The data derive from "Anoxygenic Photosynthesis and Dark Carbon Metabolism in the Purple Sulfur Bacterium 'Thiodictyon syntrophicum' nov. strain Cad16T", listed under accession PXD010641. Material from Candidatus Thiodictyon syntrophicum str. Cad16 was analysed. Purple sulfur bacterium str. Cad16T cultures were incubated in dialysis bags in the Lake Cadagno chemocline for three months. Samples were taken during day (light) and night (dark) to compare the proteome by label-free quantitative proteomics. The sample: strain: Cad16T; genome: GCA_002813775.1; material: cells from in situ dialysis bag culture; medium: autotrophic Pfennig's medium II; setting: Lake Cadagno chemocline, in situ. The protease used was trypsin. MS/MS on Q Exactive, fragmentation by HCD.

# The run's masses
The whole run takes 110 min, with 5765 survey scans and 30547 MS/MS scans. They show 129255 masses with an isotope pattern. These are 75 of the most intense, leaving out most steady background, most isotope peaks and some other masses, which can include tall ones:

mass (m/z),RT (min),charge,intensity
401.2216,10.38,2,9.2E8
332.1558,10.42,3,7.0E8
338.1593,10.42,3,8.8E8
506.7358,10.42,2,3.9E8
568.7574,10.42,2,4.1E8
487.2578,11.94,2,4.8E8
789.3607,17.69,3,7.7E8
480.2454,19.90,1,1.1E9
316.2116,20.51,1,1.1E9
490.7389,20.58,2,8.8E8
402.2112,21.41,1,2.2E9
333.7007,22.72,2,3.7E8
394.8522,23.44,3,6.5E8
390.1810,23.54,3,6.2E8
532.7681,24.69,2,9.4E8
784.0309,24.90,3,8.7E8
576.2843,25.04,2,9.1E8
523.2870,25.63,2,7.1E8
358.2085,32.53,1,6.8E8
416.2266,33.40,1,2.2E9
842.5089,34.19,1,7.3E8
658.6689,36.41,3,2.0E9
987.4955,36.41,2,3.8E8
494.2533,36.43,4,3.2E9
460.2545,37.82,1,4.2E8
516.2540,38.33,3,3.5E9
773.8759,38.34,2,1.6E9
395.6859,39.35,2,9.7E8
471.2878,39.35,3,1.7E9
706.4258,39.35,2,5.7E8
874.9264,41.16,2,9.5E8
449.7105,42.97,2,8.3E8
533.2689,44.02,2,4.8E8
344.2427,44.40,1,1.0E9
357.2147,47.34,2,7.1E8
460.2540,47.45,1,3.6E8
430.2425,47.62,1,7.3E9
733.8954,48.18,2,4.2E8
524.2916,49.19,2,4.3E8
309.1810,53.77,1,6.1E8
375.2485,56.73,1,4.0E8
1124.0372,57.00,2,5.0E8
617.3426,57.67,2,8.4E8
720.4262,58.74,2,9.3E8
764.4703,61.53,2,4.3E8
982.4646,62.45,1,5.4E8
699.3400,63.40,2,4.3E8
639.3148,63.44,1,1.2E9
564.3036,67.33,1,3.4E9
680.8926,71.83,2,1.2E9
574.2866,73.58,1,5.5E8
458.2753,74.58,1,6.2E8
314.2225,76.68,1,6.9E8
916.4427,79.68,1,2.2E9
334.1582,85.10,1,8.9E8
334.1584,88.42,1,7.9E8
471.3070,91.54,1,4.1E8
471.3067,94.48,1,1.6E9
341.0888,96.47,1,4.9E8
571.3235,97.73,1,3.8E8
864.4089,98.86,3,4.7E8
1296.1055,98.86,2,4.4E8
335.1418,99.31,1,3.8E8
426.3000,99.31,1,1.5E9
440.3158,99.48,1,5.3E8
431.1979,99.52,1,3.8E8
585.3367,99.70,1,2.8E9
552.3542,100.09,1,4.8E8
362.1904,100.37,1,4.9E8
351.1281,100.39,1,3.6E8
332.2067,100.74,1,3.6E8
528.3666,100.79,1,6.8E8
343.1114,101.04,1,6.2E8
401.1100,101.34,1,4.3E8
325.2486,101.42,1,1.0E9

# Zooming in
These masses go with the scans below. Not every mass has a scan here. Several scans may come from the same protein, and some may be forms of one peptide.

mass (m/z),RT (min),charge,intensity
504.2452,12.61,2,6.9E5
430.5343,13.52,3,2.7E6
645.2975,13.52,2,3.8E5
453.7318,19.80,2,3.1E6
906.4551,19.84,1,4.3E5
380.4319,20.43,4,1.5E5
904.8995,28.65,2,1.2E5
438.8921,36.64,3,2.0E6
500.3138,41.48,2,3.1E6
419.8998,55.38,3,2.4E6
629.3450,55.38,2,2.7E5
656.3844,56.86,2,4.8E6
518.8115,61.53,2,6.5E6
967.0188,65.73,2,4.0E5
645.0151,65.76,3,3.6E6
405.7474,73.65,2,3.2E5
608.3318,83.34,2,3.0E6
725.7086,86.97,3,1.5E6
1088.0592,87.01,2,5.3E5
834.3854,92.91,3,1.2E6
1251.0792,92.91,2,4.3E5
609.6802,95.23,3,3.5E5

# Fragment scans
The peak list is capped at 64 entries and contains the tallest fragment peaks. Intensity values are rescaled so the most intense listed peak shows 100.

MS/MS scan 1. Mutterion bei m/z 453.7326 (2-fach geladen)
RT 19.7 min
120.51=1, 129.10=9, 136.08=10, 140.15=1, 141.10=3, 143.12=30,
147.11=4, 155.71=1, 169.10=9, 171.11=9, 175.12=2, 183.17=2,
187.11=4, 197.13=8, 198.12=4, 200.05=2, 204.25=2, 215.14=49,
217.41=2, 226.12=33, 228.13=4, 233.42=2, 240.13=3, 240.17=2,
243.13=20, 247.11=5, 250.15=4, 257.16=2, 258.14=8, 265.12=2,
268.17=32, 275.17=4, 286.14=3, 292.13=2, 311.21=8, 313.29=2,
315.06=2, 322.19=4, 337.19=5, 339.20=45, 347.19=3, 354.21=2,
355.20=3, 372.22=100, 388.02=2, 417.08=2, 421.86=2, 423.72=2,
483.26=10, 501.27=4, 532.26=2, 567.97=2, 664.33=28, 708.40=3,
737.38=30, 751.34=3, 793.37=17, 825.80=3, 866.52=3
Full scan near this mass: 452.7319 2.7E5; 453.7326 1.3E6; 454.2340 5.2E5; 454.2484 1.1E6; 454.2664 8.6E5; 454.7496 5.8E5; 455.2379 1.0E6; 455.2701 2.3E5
Assignments:
y1 147.11
y2 275.17
y3 372.22
y4 501.27
y5 664.33
y6 793.37
b2 243.13
y1-H2O 129.10
y2-H2O 257.16
y2-NH3 258.14
y3-H2O 354.21
y3-NH3 355.20
y4-H2O 483.26
a2 215.14
PQ-CO internal 198.12
PQ internal 226.12
Y immonium 136.08
Interpretation: LEYEPQK
Confidence: 0.99
Source protein: UbiC transcription regulator-associated domain-containing protein (THSYN_06705, A0A2K8U503, Candidatus Thiodictyon)

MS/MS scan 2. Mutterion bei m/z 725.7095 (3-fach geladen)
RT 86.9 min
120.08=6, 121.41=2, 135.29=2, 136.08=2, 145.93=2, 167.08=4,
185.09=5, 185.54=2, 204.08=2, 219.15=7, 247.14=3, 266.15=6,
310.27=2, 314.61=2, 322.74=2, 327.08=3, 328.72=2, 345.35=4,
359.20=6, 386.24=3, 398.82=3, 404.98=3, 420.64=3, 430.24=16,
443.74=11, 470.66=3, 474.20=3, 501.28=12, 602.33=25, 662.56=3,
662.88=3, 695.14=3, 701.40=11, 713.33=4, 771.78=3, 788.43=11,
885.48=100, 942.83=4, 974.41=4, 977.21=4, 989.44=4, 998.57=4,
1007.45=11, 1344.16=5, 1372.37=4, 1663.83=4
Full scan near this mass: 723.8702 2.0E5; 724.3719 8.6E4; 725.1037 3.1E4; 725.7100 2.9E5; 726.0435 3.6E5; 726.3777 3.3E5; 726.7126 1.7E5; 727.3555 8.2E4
Assignments:
y3 359.20
y4 430.24
y5 501.28
y6 602.33
y7 701.40
y8 788.43
y9 885.48
y10 998.57
b2 247.14
b10 1007.45
b8-H2O 713.33
b10-H2O 989.44
a2 219.15
PS-H2O internal 167.08
PS internal 185.09
PDGGF internal 474.20
F immonium 120.08
Interpretation: FVGTPDGGFEVALPSVTAASPR
Confidence: 0.90
Source protein: UbiC transcription regulator-associated domain-containing protein (THSYN_06705, A0A2K8U503, Candidatus Thiodictyon)

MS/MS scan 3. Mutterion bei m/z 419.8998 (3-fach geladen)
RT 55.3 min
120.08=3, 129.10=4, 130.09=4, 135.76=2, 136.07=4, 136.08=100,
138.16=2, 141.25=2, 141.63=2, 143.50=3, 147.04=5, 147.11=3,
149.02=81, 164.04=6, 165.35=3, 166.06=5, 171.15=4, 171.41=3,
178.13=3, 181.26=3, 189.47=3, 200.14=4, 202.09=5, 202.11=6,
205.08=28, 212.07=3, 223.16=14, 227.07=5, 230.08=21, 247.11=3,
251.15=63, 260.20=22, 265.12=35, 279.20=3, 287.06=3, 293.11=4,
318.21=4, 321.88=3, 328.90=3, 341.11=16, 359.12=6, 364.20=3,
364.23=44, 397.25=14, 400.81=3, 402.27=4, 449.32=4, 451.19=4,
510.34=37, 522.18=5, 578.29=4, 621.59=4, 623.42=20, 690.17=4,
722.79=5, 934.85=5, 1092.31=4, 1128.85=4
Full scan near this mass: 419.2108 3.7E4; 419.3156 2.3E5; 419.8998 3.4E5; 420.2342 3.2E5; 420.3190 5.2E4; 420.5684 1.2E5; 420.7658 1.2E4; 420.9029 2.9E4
Assignments:
y1 147.11
y2 260.20
y3 397.25
y4 510.34
y5 623.42
b2 293.11
b4 522.18
y1-H2O 129.10
y1-NH3 130.09
a2 265.12
EDN-H2O internal 341.11
EDN internal 359.12
LLH internal 364.23
Y immonium 136.08
Interpretation: YEDNLLLHLK
Confidence: 0.99
Source protein: UbiC transcription regulator-associated domain-containing protein (THSYN_06705, A0A2K8U503, Candidatus Thiodictyon)

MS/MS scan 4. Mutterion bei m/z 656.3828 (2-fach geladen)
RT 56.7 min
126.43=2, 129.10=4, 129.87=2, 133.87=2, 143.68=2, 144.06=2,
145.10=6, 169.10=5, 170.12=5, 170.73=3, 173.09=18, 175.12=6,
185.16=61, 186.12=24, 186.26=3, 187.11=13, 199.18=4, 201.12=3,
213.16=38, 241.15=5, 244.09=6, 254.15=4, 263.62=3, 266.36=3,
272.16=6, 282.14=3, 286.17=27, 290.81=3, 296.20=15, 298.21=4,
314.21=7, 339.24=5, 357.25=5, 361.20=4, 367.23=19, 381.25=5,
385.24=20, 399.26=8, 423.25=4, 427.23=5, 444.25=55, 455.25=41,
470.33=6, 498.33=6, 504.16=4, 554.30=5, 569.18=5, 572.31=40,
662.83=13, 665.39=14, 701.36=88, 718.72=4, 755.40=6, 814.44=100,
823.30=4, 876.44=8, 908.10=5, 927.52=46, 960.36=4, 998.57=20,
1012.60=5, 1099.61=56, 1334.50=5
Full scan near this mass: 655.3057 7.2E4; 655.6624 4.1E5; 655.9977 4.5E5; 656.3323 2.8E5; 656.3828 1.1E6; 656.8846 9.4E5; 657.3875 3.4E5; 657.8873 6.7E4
Assignments:
y1 175.12
y4 444.25
y5 572.31
y6 701.36
y7 814.44
y8 927.52
y9 998.57
y10 1099.61
b2 213.16
b3 314.21
b4 385.24
b5 498.33
y4-NH3 427.23
y5-H2O 554.30
b3-H2O 296.20
b4-H2O 367.23
a2 185.16
a4 357.25
a5 470.33
TA-CO internal 145.10
PA internal 169.10
TA internal 173.09
VT internal 201.12
VTA-H2O internal 254.15
VTA internal 272.16
TAL internal 286.17
ALL internal 298.21
TALL internal 399.26
Interpretation: LVTALLEQPATR
Confidence: 0.99
Source protein: UbiC transcription regulator-associated domain-containing protein (THSYN_06705, A0A2K8U503, Candidatus Thiodictyon)

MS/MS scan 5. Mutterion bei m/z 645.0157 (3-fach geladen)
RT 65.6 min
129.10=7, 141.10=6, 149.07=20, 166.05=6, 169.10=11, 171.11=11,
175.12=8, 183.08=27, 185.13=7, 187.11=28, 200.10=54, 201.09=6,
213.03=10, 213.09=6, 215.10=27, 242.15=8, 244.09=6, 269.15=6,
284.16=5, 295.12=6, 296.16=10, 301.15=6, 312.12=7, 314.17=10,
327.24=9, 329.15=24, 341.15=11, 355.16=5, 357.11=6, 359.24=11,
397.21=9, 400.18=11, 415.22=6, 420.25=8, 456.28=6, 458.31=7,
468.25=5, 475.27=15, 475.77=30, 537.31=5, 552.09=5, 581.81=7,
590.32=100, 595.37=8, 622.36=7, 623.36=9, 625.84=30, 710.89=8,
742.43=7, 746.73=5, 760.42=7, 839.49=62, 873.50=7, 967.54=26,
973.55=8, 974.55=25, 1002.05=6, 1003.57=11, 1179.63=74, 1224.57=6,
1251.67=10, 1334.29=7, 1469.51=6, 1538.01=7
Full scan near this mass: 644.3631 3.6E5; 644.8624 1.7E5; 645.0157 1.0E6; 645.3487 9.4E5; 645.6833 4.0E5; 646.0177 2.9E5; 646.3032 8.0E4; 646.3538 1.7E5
Assignments:
y1 175.12
y3 359.24
y4 458.31
y5 595.37
y6 742.43
y7 839.49
y7++ 420.25
y8 967.54
y10 1179.63
y10++ 590.32
y11++ 625.84
y13++ 710.89
b2 200.10
b3 329.15
b4 400.18
y8-NH3++ 475.77
y10-NH3++ 581.81
b2-NH3 183.08
b3-NH3 312.12
a3 301.15
AP-CO internal 141.10
AP internal 169.10
LG internal 171.11
AL internal 185.13
EA internal 201.09
PD internal 213.09
ALG internal 242.15
DQ internal 244.09
PDQ internal 341.15
LAPD internal 397.21
Interpretation: AQEALGLAPDQPFHVIAR
Confidence: 0.99
Source protein: UbiC transcription regulator-associated domain-containing protein (THSYN_06705, A0A2K8U503, Candidatus Thiodictyon)
Probably mixed in: DVVTLHTIFGGK (2+, m/z 643.86): b2 215.10, b3 314.17, b4 415.22, y6 622.36, y9 973.55

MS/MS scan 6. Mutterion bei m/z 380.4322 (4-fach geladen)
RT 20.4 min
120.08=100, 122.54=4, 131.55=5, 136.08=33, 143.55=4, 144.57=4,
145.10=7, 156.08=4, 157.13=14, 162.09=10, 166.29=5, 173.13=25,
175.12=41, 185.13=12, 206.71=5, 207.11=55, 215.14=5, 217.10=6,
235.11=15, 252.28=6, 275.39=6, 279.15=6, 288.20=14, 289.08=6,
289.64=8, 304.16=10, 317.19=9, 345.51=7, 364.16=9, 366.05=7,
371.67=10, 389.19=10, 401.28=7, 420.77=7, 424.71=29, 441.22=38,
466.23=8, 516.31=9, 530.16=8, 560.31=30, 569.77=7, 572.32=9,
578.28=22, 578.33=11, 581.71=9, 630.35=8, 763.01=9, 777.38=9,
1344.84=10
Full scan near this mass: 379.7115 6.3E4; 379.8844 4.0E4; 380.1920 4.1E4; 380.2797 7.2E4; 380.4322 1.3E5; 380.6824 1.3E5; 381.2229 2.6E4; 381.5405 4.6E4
Assignments:
y1 175.12
y2 304.16
y3 441.22
y4 578.28
y4++ 289.64
y6 777.38
y6++ 389.19
y7++ 424.71
b2 235.11
y8-H2O++ 466.23
b2-H2O 217.10
b3-H2O 364.16
a2 207.11
F immonium 120.08
Interpretation: FSFSTTAAQHHER
Confidence: 0.99
Source protein: UbiC transcription regulator-associated domain-containing protein (THSYN_06705, A0A2K8U503, Candidatus Thiodictyon)

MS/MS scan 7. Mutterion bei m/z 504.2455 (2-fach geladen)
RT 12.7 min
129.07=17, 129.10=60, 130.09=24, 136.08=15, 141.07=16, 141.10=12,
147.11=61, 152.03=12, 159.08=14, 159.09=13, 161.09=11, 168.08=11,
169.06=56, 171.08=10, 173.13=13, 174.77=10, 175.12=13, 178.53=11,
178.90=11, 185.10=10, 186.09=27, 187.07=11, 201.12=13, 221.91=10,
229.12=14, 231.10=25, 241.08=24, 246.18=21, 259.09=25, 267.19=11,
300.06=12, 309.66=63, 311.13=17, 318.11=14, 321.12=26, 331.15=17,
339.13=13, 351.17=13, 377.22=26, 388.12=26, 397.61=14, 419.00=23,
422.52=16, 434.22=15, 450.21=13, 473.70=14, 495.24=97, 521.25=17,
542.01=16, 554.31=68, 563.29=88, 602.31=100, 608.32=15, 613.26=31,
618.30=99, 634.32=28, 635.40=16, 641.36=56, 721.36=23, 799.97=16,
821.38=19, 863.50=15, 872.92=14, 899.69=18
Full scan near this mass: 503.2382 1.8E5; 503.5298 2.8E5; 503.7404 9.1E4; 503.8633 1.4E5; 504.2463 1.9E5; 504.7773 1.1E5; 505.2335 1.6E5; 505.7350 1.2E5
Assignments:
y1 147.11
y2 246.18
y3 377.22
y5 563.29
y6 634.32
y7 721.36
b2 186.09
y1-H2O 129.10
y1-NH3 130.09
b2-H2O 168.08
b2-NH3 169.06
b7-H2O 613.26
prec-H2O++ 495.24
GEM internal 318.11
Interpretation: QGTSAGEMVK
Confidence: 0.99
Source protein: NADH-quinone oxidoreductase subunit G (THSYN_09515, A0A2K8U6K2, Candidatus Thiodictyon)

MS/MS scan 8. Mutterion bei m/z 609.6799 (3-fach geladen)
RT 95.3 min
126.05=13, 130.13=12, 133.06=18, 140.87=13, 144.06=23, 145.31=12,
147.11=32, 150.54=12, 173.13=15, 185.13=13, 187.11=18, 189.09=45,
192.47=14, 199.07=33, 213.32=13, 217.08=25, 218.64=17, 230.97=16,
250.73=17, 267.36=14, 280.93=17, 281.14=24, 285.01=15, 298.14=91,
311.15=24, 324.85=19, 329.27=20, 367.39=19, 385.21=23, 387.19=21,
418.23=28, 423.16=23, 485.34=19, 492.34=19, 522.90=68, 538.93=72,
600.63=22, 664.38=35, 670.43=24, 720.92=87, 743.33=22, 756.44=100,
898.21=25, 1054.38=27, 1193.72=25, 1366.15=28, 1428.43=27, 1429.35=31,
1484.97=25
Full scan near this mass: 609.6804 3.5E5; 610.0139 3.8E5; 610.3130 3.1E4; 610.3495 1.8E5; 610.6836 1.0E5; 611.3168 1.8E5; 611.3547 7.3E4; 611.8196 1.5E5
Assignments:
y1 147.11
y4 418.23
y12++ 664.38
y13++ 720.92
y14++ 756.44
b2 217.08
b4 387.19
b2-H2O 199.07
b3-H2O 298.14
a2 189.09
AIEA internal 385.21
Interpretation: DTVAIEALLDRLVVGDK
Confidence: 0.90
Source protein: UbiC transcription regulator-associated domain-containing protein (THSYN_06705, A0A2K8U503, Candidatus Thiodictyon)

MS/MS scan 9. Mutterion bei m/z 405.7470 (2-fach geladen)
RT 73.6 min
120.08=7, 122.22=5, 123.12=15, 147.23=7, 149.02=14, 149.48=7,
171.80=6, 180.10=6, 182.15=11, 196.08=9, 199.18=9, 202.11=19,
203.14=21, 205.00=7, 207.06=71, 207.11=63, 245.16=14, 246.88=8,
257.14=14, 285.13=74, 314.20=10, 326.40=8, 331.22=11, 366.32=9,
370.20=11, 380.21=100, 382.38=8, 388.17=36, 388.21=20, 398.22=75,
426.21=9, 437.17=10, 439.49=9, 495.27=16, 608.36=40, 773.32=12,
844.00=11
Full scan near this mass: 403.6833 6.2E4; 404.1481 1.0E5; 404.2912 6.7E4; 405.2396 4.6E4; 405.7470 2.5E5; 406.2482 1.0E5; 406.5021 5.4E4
Assignments:
y2 203.14
b2 285.13
b3 398.22
b4 495.27
b5 608.36
b3-H2O 380.21
a2 257.14
F immonium 120.08
Interpretation: HFLPILA
Confidence: 0.90
Source protein: NADH-quinone oxidoreductase subunit G (THSYN_09515, A0A2K8U6K2, Candidatus Thiodictyon)

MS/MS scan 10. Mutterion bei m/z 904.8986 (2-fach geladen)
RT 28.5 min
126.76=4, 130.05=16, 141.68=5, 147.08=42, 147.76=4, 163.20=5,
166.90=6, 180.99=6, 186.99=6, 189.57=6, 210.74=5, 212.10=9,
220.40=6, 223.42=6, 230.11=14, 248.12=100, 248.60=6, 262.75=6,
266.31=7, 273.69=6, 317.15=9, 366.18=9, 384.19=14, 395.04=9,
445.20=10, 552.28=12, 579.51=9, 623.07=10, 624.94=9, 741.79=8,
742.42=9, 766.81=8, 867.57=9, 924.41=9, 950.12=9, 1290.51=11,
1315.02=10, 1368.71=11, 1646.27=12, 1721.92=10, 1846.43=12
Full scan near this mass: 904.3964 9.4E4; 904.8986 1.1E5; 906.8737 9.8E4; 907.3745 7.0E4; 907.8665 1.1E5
Assignments: none made
Interpretation: unidentified

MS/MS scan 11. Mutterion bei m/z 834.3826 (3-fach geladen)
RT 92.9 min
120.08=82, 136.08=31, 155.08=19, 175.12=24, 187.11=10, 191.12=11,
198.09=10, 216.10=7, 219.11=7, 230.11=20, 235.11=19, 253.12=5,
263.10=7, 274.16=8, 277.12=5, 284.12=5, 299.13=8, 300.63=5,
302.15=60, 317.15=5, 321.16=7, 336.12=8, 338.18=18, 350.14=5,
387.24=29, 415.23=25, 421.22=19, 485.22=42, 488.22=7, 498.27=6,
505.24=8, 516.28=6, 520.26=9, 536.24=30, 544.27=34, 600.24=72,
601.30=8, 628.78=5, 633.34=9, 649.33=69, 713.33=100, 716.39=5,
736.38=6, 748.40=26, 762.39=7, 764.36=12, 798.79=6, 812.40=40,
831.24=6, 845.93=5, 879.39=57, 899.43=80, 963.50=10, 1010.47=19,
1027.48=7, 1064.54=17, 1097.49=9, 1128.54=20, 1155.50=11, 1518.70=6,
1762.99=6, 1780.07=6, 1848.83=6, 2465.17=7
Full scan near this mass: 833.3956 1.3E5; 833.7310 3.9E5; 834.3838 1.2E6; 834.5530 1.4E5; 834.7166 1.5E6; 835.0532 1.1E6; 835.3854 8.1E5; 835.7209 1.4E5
Assignments:
y1 175.12
y2 338.18
y3 485.22
y4 600.24
y4++ 300.63
y5 713.33
y6 812.40
y7 899.43
y8 1027.48
y9 1128.54
b2 219.11
b5 520.26
b6 633.34
b7 762.39
b10 1097.49
y2-NH3 321.16
y3-CH4SO 421.22
y4-CH4SO 536.24
y5-CH4SO 649.33
y6-CH4SO 748.40
y8-NH3 1010.47
y8-H2O++ 505.24
y9-CH4SO 1064.54
a2 191.12
PG internal 155.08
SV internal 187.11
QS-H2O internal 198.09
QS internal 216.10
TQ internal 230.11
DF-CO internal 235.11
DF internal 263.10
FE internal 277.12
TQS-H2O internal 299.13
PGF internal 302.15
TQS internal 317.15
GYD internal 336.12
EGY internal 350.14
PGFI internal 415.23
PGFIE internal 544.27
PGFIEG internal 601.30
F immonium 120.08
Y immonium 136.08
Interpretation: FAPGFIEGYDFETQSVLDM[Oxidation]YR
Confidence: 0.99
Source protein: UbiC transcription regulator-associated domain-containing protein (THSYN_06705, A0A2K8U503, Candidatus Thiodictyon)

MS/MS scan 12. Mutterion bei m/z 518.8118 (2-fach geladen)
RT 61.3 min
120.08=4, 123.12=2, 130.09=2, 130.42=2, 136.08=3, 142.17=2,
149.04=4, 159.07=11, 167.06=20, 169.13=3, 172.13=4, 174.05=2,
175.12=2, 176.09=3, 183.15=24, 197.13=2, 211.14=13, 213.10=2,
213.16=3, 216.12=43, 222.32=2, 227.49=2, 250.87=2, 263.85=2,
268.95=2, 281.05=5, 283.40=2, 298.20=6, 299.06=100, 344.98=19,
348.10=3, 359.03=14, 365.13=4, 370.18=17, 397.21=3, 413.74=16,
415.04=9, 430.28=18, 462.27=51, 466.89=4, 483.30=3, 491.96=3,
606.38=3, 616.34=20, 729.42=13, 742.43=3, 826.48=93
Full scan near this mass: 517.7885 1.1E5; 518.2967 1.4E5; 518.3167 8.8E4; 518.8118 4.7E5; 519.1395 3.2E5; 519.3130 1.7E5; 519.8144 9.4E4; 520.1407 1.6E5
Assignments:
y1 175.12
y4 430.28
y6 616.34
y7 729.42
y8 826.48
y8++ 413.74
y9++ 462.27
b2 211.14
a2 183.15
PLAD internal 397.21
Interpretation: LPPLADLAAR
Confidence: 0.99
Source protein: UbiC transcription regulator-associated domain-containing protein (THSYN_06705, A0A2K8U503, Candidatus Thiodictyon)

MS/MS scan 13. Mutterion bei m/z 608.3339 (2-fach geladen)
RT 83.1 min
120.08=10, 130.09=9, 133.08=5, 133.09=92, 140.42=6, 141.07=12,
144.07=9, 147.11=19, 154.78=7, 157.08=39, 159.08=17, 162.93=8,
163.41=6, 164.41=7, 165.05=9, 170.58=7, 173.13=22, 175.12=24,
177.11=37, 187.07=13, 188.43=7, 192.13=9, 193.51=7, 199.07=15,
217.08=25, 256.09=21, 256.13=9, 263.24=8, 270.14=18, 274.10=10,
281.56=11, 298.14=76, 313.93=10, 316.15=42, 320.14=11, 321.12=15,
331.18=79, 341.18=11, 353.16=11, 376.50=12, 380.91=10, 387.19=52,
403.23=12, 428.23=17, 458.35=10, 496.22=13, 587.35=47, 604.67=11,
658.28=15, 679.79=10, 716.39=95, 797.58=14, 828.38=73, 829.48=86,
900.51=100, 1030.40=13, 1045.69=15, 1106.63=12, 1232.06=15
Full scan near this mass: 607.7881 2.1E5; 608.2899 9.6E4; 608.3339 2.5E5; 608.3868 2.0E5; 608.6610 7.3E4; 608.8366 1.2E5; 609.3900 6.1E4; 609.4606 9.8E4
Assignments:
y1 175.12
y3 403.23
y5 587.35
y6 716.39
y7 829.48
y8 900.51
b2 217.08
b3 316.15
b4 387.19
b2-H2O 199.07
b3-H2O 298.14
Interpretation: DTVAIEALLDR
Confidence: 0.99
Source protein: UbiC transcription regulator-associated domain-containing protein (THSYN_06705, A0A2K8U503, Candidatus Thiodictyon)

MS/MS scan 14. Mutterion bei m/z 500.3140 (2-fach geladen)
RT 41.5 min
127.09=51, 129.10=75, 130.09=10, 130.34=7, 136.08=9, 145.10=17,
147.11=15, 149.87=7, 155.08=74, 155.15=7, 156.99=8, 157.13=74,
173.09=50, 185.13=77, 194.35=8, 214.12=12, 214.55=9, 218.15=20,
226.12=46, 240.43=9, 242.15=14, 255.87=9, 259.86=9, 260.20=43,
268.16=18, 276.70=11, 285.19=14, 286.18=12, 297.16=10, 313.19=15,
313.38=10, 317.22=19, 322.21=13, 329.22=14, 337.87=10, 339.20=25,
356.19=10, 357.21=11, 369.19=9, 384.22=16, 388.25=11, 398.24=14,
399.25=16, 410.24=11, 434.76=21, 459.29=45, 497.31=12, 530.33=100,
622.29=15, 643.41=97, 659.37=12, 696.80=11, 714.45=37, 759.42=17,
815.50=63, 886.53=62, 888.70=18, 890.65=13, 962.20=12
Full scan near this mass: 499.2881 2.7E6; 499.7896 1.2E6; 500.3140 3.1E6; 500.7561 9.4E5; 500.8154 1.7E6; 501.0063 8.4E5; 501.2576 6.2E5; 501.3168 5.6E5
Assignments:
y1 147.11
y2 218.15
y3 317.22
y4 388.25
y5 459.29
y6 530.33
y7 643.41
y7++ 322.21
y8 714.45
y9 815.50
y10 886.53
b2 185.13
b3 286.18
b4 357.21
y1-H2O 129.10
y1-NH3 130.09
y9-H2O++ 399.25
y10-H2O++ 434.76
b3-H2O 268.16
b4-H2O 339.20
a2 157.13
a4 329.22
AT-CO internal 145.10
AT-H2O internal 155.08
AT internal 173.09
AAA internal 214.12
AAV internal 242.15
AAAV internal 313.19
Interpretation: IATALAAAVAK
Confidence: 0.99
Source protein: UbiC transcription regulator-associated domain-containing protein (THSYN_06705, A0A2K8U503, Candidatus Thiodictyon)

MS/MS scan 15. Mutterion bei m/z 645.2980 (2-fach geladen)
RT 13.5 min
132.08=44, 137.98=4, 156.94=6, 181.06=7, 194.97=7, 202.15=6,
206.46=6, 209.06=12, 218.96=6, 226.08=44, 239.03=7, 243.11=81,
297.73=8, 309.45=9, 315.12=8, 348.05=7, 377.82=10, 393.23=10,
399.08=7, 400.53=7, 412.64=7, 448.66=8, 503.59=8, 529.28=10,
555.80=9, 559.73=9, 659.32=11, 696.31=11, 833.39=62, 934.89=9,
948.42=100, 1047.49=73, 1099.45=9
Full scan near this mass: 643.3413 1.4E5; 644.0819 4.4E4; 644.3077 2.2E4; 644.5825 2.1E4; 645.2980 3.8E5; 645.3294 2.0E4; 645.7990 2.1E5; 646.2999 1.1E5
Assignments:
y3 393.23
y5 659.32
y7 833.39
y8 948.42
y9 1047.49
b2 243.11
b2-NH3 226.08
Interpretation: NQVDSSHEAFR
Confidence: 0.99
Source protein: NADH-quinone oxidoreductase subunit G (THSYN_09515, A0A2K8U6K2, Candidatus Thiodictyon)

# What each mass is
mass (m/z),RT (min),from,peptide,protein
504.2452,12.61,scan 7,QGTSAGEMVK,NADH-quinone oxidoreductase subunit G (A0A2K8U6K2)
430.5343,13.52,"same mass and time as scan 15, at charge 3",NQVDSSHEAFR,NADH-quinone oxidoreductase subunit G (A0A2K8U6K2)
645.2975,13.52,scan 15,NQVDSSHEAFR,NADH-quinone oxidoreductase subunit G (A0A2K8U6K2)
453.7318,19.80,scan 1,LEYEPQK,UbiC transcription regulator-associated domain-containing protein (A0A2K8U503)
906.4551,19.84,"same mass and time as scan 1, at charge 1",LEYEPQK,UbiC transcription regulator-associated domain-containing protein (A0A2K8U503)
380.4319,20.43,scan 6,FSFSTTAAQHHER,UbiC transcription regulator-associated domain-containing protein (A0A2K8U503)
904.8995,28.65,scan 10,unknown,-
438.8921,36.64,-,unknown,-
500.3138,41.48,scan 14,IATALAAAVAK,UbiC transcription regulator-associated domain-containing protein (A0A2K8U503)
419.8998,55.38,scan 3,YEDNLLLHLK,UbiC transcription regulator-associated domain-containing protein (A0A2K8U503)
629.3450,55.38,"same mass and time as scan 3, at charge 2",YEDNLLLHLK,UbiC transcription regulator-associated domain-containing protein (A0A2K8U503)
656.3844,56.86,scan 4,LVTALLEQPATR,UbiC transcription regulator-associated domain-containing protein (A0A2K8U503)
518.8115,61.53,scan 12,LPPLADLAAR,UbiC transcription regulator-associated domain-containing protein (A0A2K8U503)
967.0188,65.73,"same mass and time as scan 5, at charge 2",AQEALGLAPDQPFHVIAR,UbiC transcription regulator-associated domain-containing protein (A0A2K8U503)
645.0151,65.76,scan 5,AQEALGLAPDQPFHVIAR,UbiC transcription regulator-associated domain-containing protein (A0A2K8U503)
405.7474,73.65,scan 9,HFLPILA,NADH-quinone oxidoreductase subunit G (A0A2K8U6K2)
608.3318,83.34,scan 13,DTVAIEALLDR,UbiC transcription regulator-associated domain-containing protein (A0A2K8U503)
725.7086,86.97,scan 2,FVGTPDGGFEVALPSVTAASPR,UbiC transcription regulator-associated domain-containing protein (A0A2K8U503)
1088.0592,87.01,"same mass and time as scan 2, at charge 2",FVGTPDGGFEVALPSVTAASPR,UbiC transcription regulator-associated domain-containing protein (A0A2K8U503)
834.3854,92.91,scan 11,FAPGFIEGYDFETQSVLDM[Oxidation]YR,UbiC transcription regulator-associated domain-containing protein (A0A2K8U503)
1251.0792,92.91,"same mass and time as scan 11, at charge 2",FAPGFIEGYDFETQSVLDM[Oxidation]YR,UbiC transcription regulator-associated domain-containing protein (A0A2K8U503)
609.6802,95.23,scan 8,DTVAIEALLDRLVVGDK,UbiC transcription regulator-associated domain-containing protein (A0A2K8U503)

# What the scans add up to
- Scans 1, 2, 3, 4, 5, 6, 8, 11, 12, 13 and 14: 11 peptides of UbiC transcription regulator-associated domain-containing protein (THSYN_06705, A0A2K8U503, Candidatus Thiodictyon). These scans cover residues 3-19, 26-53, 56-102, 118-135, 156-176 and 197-206 of its 260 residues.
- Scans 7, 9 and 15: 3 peptides of NADH-quinone oxidoreductase subunit G (THSYN_09515, A0A2K8U6K2, Candidatus Thiodictyon). These scans cover residues 141-151, 219-228 and 231-237 of its 243 residues.